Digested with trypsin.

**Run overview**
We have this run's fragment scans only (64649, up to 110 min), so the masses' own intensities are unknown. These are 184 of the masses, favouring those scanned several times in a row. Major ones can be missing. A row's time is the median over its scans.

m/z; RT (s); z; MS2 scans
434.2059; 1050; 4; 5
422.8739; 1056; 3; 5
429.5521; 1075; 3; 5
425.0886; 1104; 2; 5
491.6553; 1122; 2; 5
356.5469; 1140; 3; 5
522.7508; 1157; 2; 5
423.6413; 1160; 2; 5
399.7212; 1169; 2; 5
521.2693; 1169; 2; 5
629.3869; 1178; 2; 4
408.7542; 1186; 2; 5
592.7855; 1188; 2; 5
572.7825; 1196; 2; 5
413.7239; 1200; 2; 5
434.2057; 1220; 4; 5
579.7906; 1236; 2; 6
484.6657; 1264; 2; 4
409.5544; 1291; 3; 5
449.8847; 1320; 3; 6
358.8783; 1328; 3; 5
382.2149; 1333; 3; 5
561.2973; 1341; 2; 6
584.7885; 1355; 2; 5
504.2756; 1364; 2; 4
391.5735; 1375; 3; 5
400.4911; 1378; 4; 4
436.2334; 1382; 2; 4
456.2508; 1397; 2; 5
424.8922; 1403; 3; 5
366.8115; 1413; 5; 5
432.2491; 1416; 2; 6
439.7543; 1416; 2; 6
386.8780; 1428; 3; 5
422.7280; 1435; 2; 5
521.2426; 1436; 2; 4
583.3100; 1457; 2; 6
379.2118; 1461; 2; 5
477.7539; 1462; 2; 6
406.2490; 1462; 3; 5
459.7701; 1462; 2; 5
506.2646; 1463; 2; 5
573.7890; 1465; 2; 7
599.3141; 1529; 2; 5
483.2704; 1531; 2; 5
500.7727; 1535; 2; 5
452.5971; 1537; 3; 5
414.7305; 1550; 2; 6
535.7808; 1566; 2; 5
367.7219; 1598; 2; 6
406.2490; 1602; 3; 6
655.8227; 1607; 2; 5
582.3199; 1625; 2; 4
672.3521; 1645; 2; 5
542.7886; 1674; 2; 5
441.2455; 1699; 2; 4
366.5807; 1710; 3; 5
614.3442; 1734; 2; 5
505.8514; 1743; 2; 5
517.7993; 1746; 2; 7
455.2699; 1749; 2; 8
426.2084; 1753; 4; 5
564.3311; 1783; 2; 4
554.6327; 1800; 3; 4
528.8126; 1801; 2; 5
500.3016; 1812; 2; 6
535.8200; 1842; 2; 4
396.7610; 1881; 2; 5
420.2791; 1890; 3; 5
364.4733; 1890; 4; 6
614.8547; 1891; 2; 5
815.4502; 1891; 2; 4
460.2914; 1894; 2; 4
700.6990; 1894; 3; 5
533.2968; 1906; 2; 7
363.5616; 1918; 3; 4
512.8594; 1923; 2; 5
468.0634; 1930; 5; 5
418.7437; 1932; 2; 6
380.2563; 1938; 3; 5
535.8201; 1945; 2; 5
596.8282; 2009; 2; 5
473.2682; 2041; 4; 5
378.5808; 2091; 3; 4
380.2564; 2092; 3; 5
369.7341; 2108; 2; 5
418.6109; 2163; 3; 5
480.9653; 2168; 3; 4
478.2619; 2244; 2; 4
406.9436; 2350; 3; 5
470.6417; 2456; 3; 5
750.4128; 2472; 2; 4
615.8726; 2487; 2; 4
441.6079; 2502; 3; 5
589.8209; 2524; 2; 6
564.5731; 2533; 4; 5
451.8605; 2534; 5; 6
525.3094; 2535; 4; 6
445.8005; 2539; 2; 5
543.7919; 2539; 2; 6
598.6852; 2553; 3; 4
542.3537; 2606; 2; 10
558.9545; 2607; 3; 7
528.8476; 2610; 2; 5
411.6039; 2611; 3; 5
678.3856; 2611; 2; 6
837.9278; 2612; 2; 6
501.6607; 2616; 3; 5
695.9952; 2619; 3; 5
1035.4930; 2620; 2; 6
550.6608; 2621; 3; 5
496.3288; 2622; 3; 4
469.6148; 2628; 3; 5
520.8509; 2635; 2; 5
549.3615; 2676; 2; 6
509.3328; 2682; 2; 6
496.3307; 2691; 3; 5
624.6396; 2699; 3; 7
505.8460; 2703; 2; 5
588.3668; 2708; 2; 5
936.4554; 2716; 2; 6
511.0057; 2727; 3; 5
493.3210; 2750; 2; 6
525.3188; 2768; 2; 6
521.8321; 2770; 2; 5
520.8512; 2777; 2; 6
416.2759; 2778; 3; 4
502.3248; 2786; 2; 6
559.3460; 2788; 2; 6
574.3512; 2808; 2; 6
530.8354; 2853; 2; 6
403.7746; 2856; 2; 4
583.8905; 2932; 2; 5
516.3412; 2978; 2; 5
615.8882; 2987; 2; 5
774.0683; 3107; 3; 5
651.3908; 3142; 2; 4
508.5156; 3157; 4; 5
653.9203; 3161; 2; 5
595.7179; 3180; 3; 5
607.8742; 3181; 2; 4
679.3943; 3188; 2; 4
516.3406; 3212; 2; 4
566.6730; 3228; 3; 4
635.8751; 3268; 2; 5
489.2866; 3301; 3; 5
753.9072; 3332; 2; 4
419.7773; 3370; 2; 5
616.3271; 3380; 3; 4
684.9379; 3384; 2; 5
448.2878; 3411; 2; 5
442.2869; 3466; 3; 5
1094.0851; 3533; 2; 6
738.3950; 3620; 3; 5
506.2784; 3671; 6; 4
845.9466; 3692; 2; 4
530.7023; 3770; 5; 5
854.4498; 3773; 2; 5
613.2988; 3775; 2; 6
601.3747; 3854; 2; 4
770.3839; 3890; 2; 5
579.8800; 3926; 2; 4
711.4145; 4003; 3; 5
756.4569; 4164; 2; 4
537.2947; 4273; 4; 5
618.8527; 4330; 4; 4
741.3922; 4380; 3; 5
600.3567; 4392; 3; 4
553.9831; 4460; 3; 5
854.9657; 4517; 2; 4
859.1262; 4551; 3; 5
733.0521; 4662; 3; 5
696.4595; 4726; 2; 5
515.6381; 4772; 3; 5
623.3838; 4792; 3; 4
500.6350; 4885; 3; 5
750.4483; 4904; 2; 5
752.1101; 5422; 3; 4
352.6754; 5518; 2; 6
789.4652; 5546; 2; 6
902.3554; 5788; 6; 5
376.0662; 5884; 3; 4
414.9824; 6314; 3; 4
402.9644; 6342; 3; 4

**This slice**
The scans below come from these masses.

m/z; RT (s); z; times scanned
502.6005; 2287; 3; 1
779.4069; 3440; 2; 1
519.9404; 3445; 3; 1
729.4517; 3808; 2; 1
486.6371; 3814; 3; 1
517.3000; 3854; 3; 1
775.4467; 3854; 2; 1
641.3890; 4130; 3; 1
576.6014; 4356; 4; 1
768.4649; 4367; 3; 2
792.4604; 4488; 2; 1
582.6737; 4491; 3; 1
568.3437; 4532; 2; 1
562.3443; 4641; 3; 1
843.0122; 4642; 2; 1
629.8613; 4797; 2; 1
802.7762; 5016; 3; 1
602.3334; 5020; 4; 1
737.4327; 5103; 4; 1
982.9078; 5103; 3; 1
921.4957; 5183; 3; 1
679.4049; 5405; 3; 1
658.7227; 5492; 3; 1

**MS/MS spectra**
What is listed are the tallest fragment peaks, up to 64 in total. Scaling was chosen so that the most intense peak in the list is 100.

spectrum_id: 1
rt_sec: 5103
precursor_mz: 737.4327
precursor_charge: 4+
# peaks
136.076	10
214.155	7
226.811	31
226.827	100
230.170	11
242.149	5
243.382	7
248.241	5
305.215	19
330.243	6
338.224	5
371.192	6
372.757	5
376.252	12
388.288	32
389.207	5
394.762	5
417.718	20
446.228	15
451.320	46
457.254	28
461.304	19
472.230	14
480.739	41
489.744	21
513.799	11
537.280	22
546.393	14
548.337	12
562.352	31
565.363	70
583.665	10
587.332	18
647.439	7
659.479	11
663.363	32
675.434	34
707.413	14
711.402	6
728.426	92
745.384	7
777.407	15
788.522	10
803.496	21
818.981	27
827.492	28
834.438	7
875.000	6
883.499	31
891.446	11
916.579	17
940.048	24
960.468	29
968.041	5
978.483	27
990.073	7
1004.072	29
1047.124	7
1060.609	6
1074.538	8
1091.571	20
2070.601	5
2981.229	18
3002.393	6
Match: [TMTpro]-AATDNGGSLIK[TMTpro]ELQLVYNK[TMTpro] [0.99]
Ions assigned: immonium Y = 136.076 | int. LQ-CO = 214.155 | int. LQ = 242.149 | tag ion = 305.215 | int. ELQ = 371.192 | b1 = 376.252 | y1 = 451.320 | int. IK[TMTpro] = 546.393 | b3 = 548.337 | int. K[TMTpro]E = 562.352 | y2 = 565.363 | int. LIK[TMTpro] = 659.479 | b4 = 663.363 | int. IK[TMTpro]E = 675.434 | y3-NH3 = 711.402 | y3 = 728.426 | b5 = 777.407 | int. LIK[TMTpro]E = 788.522 | int. K[TMTpro]ELQ = 803.496 | b11++ = 818.981 | y4 = 827.492 | b12++ = 883.499 | b7 = 891.446 | b13++ = 940.048 | b8-H2O = 960.468 | b8 = 978.483 | b14++ = 1004.072 | b15++ = 1060.609 | b9-NH3 = 1074.538 | b9 = 1091.571

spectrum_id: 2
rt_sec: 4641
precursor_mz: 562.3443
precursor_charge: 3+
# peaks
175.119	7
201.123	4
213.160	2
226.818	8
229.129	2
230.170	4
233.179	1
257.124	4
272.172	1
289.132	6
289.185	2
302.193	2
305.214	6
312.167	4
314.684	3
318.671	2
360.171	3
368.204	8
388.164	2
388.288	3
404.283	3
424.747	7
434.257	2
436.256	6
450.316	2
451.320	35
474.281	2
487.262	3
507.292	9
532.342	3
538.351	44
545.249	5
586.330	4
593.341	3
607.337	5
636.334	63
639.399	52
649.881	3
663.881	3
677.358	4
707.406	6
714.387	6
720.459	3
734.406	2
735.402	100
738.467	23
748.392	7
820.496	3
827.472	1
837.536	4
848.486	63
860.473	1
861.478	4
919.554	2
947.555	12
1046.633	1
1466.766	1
Match: [TMTpro]-MAEVLVVTSK[TMTpro] [0.99]
Ions assigned: int. VT = 201.123 | int. VL = 213.160 | tag ion = 305.214 | b1 = 436.256 | y1 = 451.320 | b2 = 507.292 | y2 = 538.351 | b3 = 636.334 | y3 = 639.399 | a4 = 707.406 | y4-H2O = 720.459 | b4 = 735.402 | y4 = 738.467 | a5 = 820.496 | y5 = 837.536 | b5 = 848.486 | a6 = 919.554 | b6 = 947.555 | b7 = 1046.633
Likely interfering peptide: [TMTpro]-WGEALIQVSQPR, charge 3, m/z 563.32; its peaks: y1 = 175.119 | y2 = 272.172 | y4 = 487.262 | y5 = 586.330 | b3 = 677.358 | y6 = 714.387 | b4 = 748.392 | y7 = 827.472 | b5 = 861.478

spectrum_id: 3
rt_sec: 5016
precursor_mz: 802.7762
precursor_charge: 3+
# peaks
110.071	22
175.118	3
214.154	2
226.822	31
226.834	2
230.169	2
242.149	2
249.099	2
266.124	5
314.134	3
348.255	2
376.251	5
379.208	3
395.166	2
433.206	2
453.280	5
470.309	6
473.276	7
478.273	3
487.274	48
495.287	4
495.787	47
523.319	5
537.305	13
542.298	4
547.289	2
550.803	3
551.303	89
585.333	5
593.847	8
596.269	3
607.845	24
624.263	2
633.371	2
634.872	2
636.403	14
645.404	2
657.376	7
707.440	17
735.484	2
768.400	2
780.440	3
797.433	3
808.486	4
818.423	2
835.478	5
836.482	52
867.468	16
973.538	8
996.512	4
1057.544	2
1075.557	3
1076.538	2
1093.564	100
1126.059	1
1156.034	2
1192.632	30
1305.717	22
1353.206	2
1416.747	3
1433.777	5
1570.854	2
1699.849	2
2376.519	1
Match: [TMTpro]-AFLAEHQIVPESFYPVVR [0.99]
Ions assigned: immonium H = 110.071 | y1 = 175.118 | int. QI-CO = 214.154 | int. QI = 242.149 | int. HQ = 266.124 | int. PES = 314.134 | a1 = 348.255 | b1 = 376.251 | int. HQI = 379.208 | int. EHQ = 395.166 | y4-NH3 = 453.280 | y4 = 470.309 | b6-H2O++ = 478.273 | b6++ = 487.274 | b2 = 523.319 | b7-H2O++ = 542.298 | y9++ = 547.289 | b7++ = 551.303 | b8++ = 607.845 | int. PESFY = 624.263 | y5 = 633.371 | b3 = 636.403 | b9++ = 657.376 | b4 = 707.440 | y6 = 780.440 | a5 = 808.486 | b5 = 836.482 | y7 = 867.468 | b6 = 973.538 | y8 = 996.512 | y9-H2O = 1075.557 | y9-NH3 = 1076.538 | y9 = 1093.564 | y10 = 1192.632 | y11 = 1305.717 | y12-NH3 = 1416.747 | y12 = 1433.777

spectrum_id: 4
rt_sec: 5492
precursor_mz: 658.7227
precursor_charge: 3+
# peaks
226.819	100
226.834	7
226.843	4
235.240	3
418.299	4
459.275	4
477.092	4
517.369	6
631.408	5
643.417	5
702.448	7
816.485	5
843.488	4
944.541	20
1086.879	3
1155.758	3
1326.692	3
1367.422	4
Match: [TMTpro]-LVNANTITAELLELR [0.99]
Ions assigned: b1 = 418.299 | b2 = 517.369 | b3 = 631.408 | y5 = 643.417 | b4 = 702.448 | b5 = 816.485 | y7 = 843.488 | y8 = 944.541

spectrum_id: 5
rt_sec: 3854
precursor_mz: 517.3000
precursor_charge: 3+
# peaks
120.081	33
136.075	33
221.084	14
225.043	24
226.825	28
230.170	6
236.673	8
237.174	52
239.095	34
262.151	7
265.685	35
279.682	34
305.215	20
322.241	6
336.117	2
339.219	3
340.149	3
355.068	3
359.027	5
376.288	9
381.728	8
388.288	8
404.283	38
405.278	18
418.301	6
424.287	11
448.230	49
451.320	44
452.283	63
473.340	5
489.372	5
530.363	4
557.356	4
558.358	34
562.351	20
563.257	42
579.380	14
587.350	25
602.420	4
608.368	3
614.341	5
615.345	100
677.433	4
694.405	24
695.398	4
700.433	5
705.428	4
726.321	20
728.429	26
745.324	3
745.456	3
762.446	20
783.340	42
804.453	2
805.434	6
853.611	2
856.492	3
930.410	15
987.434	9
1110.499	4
Match: [TMTpro]-FYLQDQK[TMTpro] [0.99]
Ions assigned: immonium F = 120.081 | immonium Y = 136.075 | tag ion = 305.215 | a1 = 424.287 | y1 = 451.320 | b1 = 452.283 | y2-NH3 = 562.351 | y2 = 579.380 | a2 = 587.350 | b2 = 615.345 | y3 = 694.405 | a3 = 700.433 | b3 = 728.429 | y4-H2O = 804.453 | y4-NH3 = 805.434 | b4 = 856.492

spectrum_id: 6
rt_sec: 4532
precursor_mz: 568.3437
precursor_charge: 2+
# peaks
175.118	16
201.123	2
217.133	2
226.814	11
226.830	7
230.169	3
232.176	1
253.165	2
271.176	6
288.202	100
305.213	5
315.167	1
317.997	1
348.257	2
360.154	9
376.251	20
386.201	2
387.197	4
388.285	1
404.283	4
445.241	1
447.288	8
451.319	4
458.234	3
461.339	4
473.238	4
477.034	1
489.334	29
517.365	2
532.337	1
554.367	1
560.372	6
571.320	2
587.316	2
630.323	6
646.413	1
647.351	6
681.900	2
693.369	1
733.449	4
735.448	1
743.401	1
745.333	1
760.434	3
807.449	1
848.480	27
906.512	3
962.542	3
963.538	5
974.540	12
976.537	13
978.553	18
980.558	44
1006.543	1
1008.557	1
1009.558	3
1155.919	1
Match: [TMTpro]-ALPFDLR [0.90]
Ions assigned: y1 = 175.118 | y2-NH3 = 271.176 | y2 = 288.202 | tag ion = 305.213 | a1 = 348.257 | int. PFD = 360.154 | b1 = 376.251 | y3-NH3 = 386.201 | a2 = 461.339 | int. LPFD = 473.238 | b2 = 489.334 | y5-NH3 = 630.323 | y5 = 647.351 | b4 = 733.449 | y6-NH3 = 743.401 | y6 = 760.434 | b5 = 848.480

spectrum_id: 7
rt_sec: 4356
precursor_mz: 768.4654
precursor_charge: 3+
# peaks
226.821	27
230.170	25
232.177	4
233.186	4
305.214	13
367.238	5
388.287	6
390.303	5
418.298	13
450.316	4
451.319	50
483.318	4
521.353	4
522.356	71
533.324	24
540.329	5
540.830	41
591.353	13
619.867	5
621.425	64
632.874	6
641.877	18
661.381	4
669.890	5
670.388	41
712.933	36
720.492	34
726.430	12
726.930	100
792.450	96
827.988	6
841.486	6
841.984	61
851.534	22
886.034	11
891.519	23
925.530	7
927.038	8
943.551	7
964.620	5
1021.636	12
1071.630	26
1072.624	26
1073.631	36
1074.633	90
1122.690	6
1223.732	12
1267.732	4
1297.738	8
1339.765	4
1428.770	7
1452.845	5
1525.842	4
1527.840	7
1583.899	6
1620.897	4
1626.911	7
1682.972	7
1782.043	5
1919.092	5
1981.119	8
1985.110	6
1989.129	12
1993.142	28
Match: [TMTpro]-LDK[TMTpro]DTTGLMVVAK[TMTpro] [0.99]
Ions assigned: tag ion = 305.214 | a1 = 390.303 | b1 = 418.298 | y1 = 451.319 | b3++ = 483.318 | y2 = 522.356 | b2 = 533.324 | b4++ = 540.830 | b5++ = 591.353 | y3 = 621.425 | b6-H2O++ = 632.874 | b6++ = 641.877 | b7-H2O++ = 661.381 | y10++ = 669.890 | b7++ = 670.388 | y4 = 720.492 | b8++ = 726.930 | b9++ = 792.450 | b10++ = 841.984 | y5 = 851.534 | y11++ = 886.034 | b11++ = 891.519 | b12++ = 927.038 | y12++ = 943.551 | y6 = 964.620 | y7 = 1021.636 | y8 = 1122.690 | y9 = 1223.732 | b7 = 1339.765 | b8 = 1452.845 | b9 = 1583.899 | b10 = 1682.972 | b11 = 1782.043

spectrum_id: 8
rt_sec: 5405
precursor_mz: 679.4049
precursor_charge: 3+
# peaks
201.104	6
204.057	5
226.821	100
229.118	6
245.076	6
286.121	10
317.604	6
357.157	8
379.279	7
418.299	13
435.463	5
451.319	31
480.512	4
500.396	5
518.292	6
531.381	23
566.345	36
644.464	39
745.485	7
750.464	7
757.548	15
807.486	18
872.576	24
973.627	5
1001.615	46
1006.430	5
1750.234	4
Match: [TMTpro]-LLLLDEPMGALDK[TMTpro] [0.99]
Ions assigned: int. LD = 229.118 | int. DE = 245.076 | int. PMG = 286.121 | int. PMGA = 357.157 | b1 = 418.299 | y1 = 451.319 | y7++ = 518.292 | b2 = 531.381 | y2 = 566.345 | b3 = 644.464 | y4 = 750.464 | b4 = 757.548 | y5 = 807.486 | b5 = 872.576 | a6 = 973.627 | b6 = 1001.615

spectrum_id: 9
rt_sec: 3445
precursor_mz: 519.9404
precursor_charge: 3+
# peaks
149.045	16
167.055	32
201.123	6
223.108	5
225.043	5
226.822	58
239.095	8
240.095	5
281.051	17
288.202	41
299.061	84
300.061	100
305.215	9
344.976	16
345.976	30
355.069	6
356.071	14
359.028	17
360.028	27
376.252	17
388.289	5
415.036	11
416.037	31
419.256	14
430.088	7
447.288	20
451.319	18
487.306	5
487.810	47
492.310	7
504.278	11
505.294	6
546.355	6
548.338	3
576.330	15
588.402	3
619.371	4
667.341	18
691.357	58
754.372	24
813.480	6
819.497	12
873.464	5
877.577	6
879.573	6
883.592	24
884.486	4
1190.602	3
Match: [TMTpro]-AAEDLSYTDIR [0.99]
Ions assigned: y2 = 288.202 | tag ion = 305.215 | b1 = 376.252 | b2 = 447.288 | y4 = 504.278 | a3 = 548.338 | b3 = 576.330 | y5 = 667.341 | b4 = 691.357 | y6 = 754.372 | b6-H2O = 873.464

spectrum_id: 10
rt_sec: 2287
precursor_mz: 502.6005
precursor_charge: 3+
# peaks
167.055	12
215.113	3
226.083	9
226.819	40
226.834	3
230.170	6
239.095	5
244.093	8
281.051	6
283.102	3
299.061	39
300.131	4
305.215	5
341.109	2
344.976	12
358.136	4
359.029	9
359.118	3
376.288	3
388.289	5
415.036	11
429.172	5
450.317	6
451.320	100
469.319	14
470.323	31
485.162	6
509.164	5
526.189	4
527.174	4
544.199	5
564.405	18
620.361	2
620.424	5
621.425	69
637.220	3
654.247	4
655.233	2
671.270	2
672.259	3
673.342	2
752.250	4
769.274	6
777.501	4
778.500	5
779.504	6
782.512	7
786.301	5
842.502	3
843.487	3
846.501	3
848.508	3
Match: GQNEDQNVGIK[TMTpro] [0.99]
Ions assigned: int. NE-H2O = 226.083 | int. NE = 244.093 | b3-NH3 = 283.102 | b3 = 300.131 | tag ion = 305.215 | int. NED-H2O = 341.109 | int. DQN = 358.136 | int. NED = 359.118 | b4 = 429.172 | y1 = 451.320 | b5-H2O = 526.189 | b5-NH3 = 527.174 | b5 = 544.199 | y2 = 564.405 | y3 = 621.425 | b6-H2O = 654.247 | b6-NH3 = 655.233 | b6 = 672.259 | b7-NH3 = 769.274 | b7 = 786.301

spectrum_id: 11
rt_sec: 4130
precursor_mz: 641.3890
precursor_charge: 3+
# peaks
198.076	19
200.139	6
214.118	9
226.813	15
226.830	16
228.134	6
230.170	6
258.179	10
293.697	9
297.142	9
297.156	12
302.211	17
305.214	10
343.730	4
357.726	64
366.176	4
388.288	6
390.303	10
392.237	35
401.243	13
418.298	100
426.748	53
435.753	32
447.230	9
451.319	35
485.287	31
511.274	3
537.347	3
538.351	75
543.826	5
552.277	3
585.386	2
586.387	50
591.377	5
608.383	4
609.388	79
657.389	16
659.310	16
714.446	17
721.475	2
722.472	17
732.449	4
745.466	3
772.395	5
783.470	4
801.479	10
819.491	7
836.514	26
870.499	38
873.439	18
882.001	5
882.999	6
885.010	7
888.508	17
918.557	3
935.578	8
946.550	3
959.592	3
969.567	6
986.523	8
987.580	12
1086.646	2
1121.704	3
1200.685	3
Match: [TMTpro]-IPAQSSVVNLASK[TMTpro] [0.99]
Ions assigned: int. NL-CO = 200.139 | int. VN = 214.118 | int. NL = 228.134 | int. PAQ = 297.156 | tag ion = 305.214 | a1 = 390.303 | b1 = 418.298 | y1 = 451.319 | y2 = 538.351 | b3 = 586.387 | y3-H2O = 591.377 | y3 = 609.388 | b4 = 714.446 | y4 = 722.472 | b5-H2O = 783.470 | b5 = 801.479 | y5-NH3 = 819.491 | y5 = 836.514 | b6-H2O = 870.499 | b6 = 888.508 | y6-NH3 = 918.557 | y6 = 935.578 | b7-H2O = 969.567 | b7 = 987.580 | b8 = 1086.646 | b9 = 1200.685

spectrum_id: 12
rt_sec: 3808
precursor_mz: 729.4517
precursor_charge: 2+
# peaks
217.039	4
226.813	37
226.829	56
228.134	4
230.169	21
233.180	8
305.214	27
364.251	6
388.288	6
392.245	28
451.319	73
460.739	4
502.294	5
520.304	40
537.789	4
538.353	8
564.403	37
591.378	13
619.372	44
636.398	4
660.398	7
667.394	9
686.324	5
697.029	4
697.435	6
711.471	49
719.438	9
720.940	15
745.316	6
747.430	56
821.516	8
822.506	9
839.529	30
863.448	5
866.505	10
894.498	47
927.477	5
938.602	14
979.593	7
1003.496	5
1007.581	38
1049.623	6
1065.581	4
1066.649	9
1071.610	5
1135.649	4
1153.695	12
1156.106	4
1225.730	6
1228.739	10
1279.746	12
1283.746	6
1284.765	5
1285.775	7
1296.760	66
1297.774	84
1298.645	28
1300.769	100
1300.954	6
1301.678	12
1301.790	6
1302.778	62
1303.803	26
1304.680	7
Match: [TMTpro]-SQVQFLK[TMTpro] [0.99]
Ions assigned: int. QV = 228.134 | tag ion = 305.214 | a1 = 364.251 | b1 = 392.245 | y1 = 451.319 | b2-H2O = 502.294 | b2 = 520.304 | y2 = 564.403 | a3 = 591.378 | b3 = 619.372 | y3 = 711.471 | a4 = 719.438 | parent-NH3++ = 720.940 | b4 = 747.430 | y4-H2O = 821.516 | y4-NH3 = 822.506 | y4 = 839.529 | a5 = 866.505 | b5 = 894.498 | y5 = 938.602 | a6 = 979.593 | b6 = 1007.581 | y6-NH3 = 1049.623 | y6 = 1066.649

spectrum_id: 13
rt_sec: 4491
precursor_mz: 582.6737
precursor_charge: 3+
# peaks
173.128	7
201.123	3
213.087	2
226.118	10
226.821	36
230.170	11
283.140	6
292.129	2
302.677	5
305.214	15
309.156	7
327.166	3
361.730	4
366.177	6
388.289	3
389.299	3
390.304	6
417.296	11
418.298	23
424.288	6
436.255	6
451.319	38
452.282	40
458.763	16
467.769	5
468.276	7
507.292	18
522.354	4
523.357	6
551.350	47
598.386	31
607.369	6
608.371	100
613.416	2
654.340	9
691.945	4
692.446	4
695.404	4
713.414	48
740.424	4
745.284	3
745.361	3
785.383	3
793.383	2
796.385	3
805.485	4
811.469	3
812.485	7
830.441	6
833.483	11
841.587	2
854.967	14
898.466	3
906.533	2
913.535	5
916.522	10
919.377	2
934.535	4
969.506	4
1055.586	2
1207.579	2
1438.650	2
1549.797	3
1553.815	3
Match: [TMTpro]-FVGPQTVDFK[TMTpro] [0.99]
Ions assigned: int. TV-CO = 173.128 | int. TV = 201.123 | int. PQ = 226.118 | int. GPQ = 283.140 | tag ion = 305.214 | int. PQT-H2O = 309.156 | int. PQT = 327.166 | a1 = 424.288 | y1 = 451.319 | b1 = 452.282 | a2 = 523.357 | b2 = 551.350 | y2 = 598.386 | b3 = 608.371 | y3-H2O = 695.404 | y3 = 713.414 | a5 = 805.485 | y4 = 812.485 | b5 = 833.483 | a6 = 906.533 | y5 = 913.535 | b6-H2O = 916.522 | b6 = 934.535

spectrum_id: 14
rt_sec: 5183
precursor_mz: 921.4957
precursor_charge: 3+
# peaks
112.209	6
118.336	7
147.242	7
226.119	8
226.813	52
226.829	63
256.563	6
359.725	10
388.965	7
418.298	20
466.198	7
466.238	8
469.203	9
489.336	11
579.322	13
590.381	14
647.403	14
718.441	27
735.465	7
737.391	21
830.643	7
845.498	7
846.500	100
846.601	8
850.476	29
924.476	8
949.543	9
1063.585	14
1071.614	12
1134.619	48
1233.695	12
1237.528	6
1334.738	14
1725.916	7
Match: [TMTpro]-IATGAQPGAAGDNTVANVISALQYR [0.99]
Ions assigned: int. QP = 226.119 | b1 = 418.298 | y3 = 466.238 | int. PGAAGD = 469.203 | b2 = 489.336 | y4 = 579.322 | b3 = 590.381 | b4 = 647.403 | b5 = 718.441 | y6 = 737.391 | b6 = 846.500 | y7 = 850.476 | y8 = 949.543 | y9 = 1063.585 | b9 = 1071.614 | y10 = 1134.619 | y11 = 1233.695 | y12 = 1334.738

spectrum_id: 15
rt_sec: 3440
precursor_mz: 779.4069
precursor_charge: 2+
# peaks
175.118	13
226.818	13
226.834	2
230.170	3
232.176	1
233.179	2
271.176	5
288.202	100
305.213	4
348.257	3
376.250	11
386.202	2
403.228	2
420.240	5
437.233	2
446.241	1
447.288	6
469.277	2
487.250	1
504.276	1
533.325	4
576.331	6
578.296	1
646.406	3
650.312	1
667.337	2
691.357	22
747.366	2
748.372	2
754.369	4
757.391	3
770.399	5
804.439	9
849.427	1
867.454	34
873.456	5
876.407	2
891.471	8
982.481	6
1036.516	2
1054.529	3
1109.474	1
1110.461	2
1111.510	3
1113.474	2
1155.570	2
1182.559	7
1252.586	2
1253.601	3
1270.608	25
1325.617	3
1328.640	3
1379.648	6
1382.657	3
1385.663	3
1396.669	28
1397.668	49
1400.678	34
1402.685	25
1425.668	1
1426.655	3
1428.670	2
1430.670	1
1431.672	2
Same neutral mass as scan 9, at another charge and at about the same time. Shared peaks include scan 9's b1, b2, b3, b4, y2, y4, y5 and y6.
Match: [TMTpro]-AAEDLSYTDIR [0.99]
Ions assigned: y1 = 175.118 | y2-NH3 = 271.176 | y2 = 288.202 | tag ion = 305.213 | a1 = 348.257 | b1 = 376.250 | y3-NH3 = 386.202 | y3 = 403.228 | b2 = 447.288 | y4-NH3 = 487.250 | y4 = 504.276 | b3 = 576.331 | y5-NH3 = 650.312 | y5 = 667.337 | b4 = 691.357 | y6 = 754.369 | parent-H2O++ = 770.399 | b5 = 804.439 | y7 = 867.454 | b6-H2O = 873.456 | b6 = 891.471 | y8 = 982.481 | b7-H2O = 1036.516 | b7 = 1054.529 | y10 = 1182.559 | b9-H2O = 1252.586 | b9 = 1270.608

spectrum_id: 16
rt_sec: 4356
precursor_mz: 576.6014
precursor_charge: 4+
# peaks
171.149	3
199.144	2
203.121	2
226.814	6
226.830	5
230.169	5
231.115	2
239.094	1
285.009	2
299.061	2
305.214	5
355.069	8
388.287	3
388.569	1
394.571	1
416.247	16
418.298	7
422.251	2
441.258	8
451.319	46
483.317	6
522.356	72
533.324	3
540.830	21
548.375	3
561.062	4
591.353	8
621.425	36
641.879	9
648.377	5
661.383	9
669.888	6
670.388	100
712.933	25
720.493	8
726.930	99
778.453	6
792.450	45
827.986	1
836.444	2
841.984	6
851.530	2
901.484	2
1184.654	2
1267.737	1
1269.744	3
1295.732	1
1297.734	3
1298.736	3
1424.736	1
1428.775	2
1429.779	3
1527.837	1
The same neutral mass as scan 7, at another charge and at about the same time. Recurring here: that scan's b9++, b10++, y1, y2, y3, y4, y5 and y10++.
Match: [TMTpro]-LDK[TMTpro]DTTGLMVVAK[TMTpro] [0.99]
Ions assigned: int. VV-CO = 171.149 | int. VV = 199.144 | int. MV-CO = 203.121 | int. MV = 231.115 | tag ion = 305.214 | b1 = 418.298 | y1 = 451.319 | b3++ = 483.317 | y2 = 522.356 | b2 = 533.324 | b4++ = 540.830 | b5++ = 591.353 | y3 = 621.425 | b6++ = 641.879 | b7-H2O++ = 661.383 | y10++ = 669.888 | b7++ = 670.388 | y4 = 720.493 | b8++ = 726.930 | b9++ = 792.450 | b10++ = 841.984 | y5 = 851.530

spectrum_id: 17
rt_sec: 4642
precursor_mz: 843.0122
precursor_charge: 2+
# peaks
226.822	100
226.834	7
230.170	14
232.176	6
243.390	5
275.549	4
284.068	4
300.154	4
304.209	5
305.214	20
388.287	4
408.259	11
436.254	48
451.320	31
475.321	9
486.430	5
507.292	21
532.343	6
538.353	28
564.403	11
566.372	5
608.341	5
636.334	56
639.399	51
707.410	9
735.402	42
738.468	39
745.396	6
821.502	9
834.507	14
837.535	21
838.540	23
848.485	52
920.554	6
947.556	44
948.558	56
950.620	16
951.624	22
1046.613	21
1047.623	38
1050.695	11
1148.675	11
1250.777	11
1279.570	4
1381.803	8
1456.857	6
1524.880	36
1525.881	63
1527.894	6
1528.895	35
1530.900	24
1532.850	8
Same neutral mass as scan 2, at another charge and at about the same time. Recurring here: scan 2's b4, b5, b6, y1, y2, y3, y4 and y5.
Match: [TMTpro]-MAEVLVVTSK[TMTpro] [0.99]
Ions assigned: int. AEV = 300.154 | tag ion = 305.214 | a1 = 408.259 | b1 = 436.254 | y1 = 451.320 | b2 = 507.292 | y2 = 538.353 | a3 = 608.341 | b3 = 636.334 | y3 = 639.399 | a4 = 707.410 | b4 = 735.402 | y4 = 738.468 | y5 = 837.535 | y5 isotope = 838.540 | b5 = 848.485 | b6 = 947.556 | y6 = 950.620

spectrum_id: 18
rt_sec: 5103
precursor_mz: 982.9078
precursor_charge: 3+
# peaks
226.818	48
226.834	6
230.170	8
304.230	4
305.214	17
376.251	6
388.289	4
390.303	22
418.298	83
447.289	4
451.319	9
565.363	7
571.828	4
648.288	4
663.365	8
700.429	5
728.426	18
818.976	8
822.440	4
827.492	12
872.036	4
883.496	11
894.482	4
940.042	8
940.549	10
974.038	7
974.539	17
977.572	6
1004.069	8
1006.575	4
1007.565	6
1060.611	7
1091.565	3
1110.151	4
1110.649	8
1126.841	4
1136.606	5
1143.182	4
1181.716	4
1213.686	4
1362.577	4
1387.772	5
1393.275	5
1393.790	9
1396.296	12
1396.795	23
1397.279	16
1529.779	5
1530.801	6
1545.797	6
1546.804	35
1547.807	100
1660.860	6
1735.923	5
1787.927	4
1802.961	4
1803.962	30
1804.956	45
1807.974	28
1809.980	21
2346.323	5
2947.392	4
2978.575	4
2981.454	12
The same neutral mass as scan 1, in a different charge state and at about the same time. The peaks in common include scan 1's b12++, b13++, b14++, b15++, y1, y2, y3 and y4.
Match: [TMTpro]-AATDNGGSLIK[TMTpro]ELQLVYNK[TMTpro] [0.99]
Ions assigned: tag ion = 305.214 | b1 = 376.251 | b2 = 447.289 | y1 = 451.319 | y2 = 565.363 | b4 = 663.365 | y3 = 728.426 | b11++ = 818.976 | y4 = 827.492 | y9++ = 872.036 | b12++ = 883.496 | b13++ = 940.042 | b13++ isotope = 940.549 | b14++ = 1004.069 | b15++ = 1060.611 | b9 = 1091.565 | b16++ = 1110.151 | b16++ isotope = 1110.649 | y7 = 1181.716

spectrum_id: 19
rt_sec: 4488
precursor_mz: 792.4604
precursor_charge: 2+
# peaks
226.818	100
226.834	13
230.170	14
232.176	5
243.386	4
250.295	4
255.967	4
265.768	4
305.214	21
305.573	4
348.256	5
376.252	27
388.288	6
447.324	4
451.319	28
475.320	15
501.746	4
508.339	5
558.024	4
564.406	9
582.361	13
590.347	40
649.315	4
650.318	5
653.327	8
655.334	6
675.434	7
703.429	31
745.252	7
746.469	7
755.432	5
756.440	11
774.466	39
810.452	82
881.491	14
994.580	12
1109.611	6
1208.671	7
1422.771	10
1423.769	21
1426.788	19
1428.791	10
Match: [TMTpro]-AVDLAPMMK[TMTpro] [0.99]
Ions assigned: tag ion = 305.214 | a1 = 348.256 | b1 = 376.252 | a2 = 447.324 | y1 = 451.319 | b2 = 475.320 | y2 = 582.361 | b3 = 590.347 | a4 = 675.434 | b4 = 703.429 | a5 = 746.469 | b5 = 774.466 | y4 = 810.452 | y5 = 881.491 | y6 = 994.580 | y7 = 1109.611 | y8 = 1208.671

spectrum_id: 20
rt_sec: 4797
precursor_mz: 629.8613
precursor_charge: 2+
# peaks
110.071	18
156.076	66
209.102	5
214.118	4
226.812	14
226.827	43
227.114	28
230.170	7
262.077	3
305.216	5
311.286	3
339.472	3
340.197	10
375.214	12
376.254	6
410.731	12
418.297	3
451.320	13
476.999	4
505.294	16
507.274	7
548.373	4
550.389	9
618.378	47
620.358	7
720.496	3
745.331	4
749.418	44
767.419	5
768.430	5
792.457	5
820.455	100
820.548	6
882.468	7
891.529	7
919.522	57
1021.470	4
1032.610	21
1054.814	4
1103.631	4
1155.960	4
Match: [TMTpro]-AELMAVLAH [0.99]
Ions assigned: immonium H = 110.071 | y1 = 156.076 | y2-H2O = 209.102 | y2 = 227.114 | tag ion = 305.216 | y3 = 340.197 | b1 = 376.254 | b2 = 505.294 | b3 = 618.378 | b4 = 749.418 | a5 = 792.457 | b5 = 820.455 | a6 = 891.529 | b6 = 919.522 | b7 = 1032.610

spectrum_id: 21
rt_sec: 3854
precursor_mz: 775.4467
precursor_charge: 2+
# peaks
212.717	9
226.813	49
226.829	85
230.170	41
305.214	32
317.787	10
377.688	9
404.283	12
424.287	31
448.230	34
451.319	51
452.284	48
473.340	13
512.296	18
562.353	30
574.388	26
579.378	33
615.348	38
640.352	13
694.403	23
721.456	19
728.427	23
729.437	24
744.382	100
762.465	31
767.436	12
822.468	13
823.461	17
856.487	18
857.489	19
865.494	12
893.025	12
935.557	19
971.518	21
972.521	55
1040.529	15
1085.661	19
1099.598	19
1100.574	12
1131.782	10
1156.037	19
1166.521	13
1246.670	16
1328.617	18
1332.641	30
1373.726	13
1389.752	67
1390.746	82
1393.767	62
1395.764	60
Same neutral mass as scan 5, at another charge and at about the same time. Shared peaks include that scan's b1, b2, b3, b4, y1, y2 and y3.
Match: [TMTpro]-FYLQDQK[TMTpro] [0.99]
Ions assigned: tag ion = 305.214 | a1 = 424.287 | y1 = 451.319 | b1 = 452.284 | y2-NH3 = 562.353 | y2 = 579.378 | b2 = 615.348 | y3 = 694.403 | b3 = 728.427 | y4 = 822.468 | b4 = 856.487 | b4 isotope = 857.489 | y5 = 935.557 | b5 = 971.518

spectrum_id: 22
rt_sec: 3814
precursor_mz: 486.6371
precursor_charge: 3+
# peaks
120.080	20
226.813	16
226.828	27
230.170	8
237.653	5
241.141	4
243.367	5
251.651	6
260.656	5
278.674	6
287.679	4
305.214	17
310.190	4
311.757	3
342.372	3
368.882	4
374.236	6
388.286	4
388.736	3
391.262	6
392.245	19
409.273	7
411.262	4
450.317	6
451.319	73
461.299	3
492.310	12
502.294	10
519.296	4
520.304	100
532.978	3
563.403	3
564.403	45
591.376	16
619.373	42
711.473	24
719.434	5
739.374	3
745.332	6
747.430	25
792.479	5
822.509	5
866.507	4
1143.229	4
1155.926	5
Same neutral mass as scan 12, in a different charge state and at about the same time. Recurring here: that scan's b1, b2, b3, b4, y1, y2 and y3.
Match: [TMTpro]-SQVQFLK[TMTpro] [0.99]
Ions assigned: immonium F = 120.080 | tag ion = 305.214 | b1 = 392.245 | y1 = 451.319 | a2 = 492.310 | b2-H2O = 502.294 | b2 = 520.304 | y2 = 564.403 | a3 = 591.376 | b3 = 619.373 | y3 = 711.473 | a4 = 719.434 | b4 = 747.430 | y4-NH3 = 822.509

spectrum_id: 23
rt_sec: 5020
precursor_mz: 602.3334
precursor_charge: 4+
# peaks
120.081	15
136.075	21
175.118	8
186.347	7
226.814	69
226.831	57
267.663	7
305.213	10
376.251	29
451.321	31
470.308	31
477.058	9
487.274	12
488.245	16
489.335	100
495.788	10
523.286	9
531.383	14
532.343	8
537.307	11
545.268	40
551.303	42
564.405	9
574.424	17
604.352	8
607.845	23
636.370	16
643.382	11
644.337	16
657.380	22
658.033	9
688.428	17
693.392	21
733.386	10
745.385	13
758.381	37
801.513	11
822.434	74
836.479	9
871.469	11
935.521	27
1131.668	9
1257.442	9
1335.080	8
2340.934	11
Same neutral mass as scan 3, at another charge and at about the same time. Recurring here: that scan's b1, b5, b6++, b7++, b8++, b9++, y1 and y4.
Match: [TMTpro]-AFLAEHQIVPESFYPVVR [0.85]; else [TMTpro]-ALFAEHQIVPESFYPVVR [0.05]
These differ by one swap of neighbours.
Ions assigned (top candidate): immonium F = 120.081 | immonium Y = 136.075 | y1 = 175.118 | tag ion = 305.213 | b1 = 376.251 | y4 = 470.308 | b6++ = 487.274 | b7++ = 551.303 | b8++ = 607.845 | b9++ = 657.380 | b5 = 836.479

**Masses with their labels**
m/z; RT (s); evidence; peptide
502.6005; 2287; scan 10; GQNEDQNVGIK[TMTpro]
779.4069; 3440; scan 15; [TMTpro]-AAEDLSYTDIR
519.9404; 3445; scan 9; [TMTpro]-AAEDLSYTDIR
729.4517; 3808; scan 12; [TMTpro]-SQVQFLK[TMTpro]
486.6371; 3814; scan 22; [TMTpro]-SQVQFLK[TMTpro]
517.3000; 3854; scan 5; [TMTpro]-FYLQDQK[TMTpro]
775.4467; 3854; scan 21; [TMTpro]-FYLQDQK[TMTpro]
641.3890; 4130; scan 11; [TMTpro]-IPAQSSVVNLASK[TMTpro]
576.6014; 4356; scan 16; [TMTpro]-LDK[TMTpro]DTTGLMVVAK[TMTpro]
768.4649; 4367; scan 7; [TMTpro]-LDK[TMTpro]DTTGLMVVAK[TMTpro]
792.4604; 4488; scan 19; [TMTpro]-AVDLAPMMK[TMTpro]
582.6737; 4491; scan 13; [TMTpro]-FVGPQTVDFK[TMTpro]
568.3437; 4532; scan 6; [TMTpro]-ALPFDLR
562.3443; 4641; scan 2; [TMTpro]-MAEVLVVTSK[TMTpro]
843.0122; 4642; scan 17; [TMTpro]-MAEVLVVTSK[TMTpro]
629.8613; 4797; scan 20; [TMTpro]-AELMAVLAH
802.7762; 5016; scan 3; [TMTpro]-AFLAEHQIVPESFYPVVR
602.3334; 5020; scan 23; [TMTpro]-AFLAEHQIVPESFYPVVR
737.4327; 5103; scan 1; [TMTpro]-AATDNGGSLIK[TMTpro]ELQLVYNK[TMTpro]
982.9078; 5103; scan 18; [TMTpro]-AATDNGGSLIK[TMTpro]ELQLVYNK[TMTpro]
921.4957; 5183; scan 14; [TMTpro]-IATGAQPGAAGDNTVANVISALQYR
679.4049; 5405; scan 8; [TMTpro]-LLLLDEPMGALDK[TMTpro]
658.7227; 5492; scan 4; [TMTpro]-LVNANTITAELLELR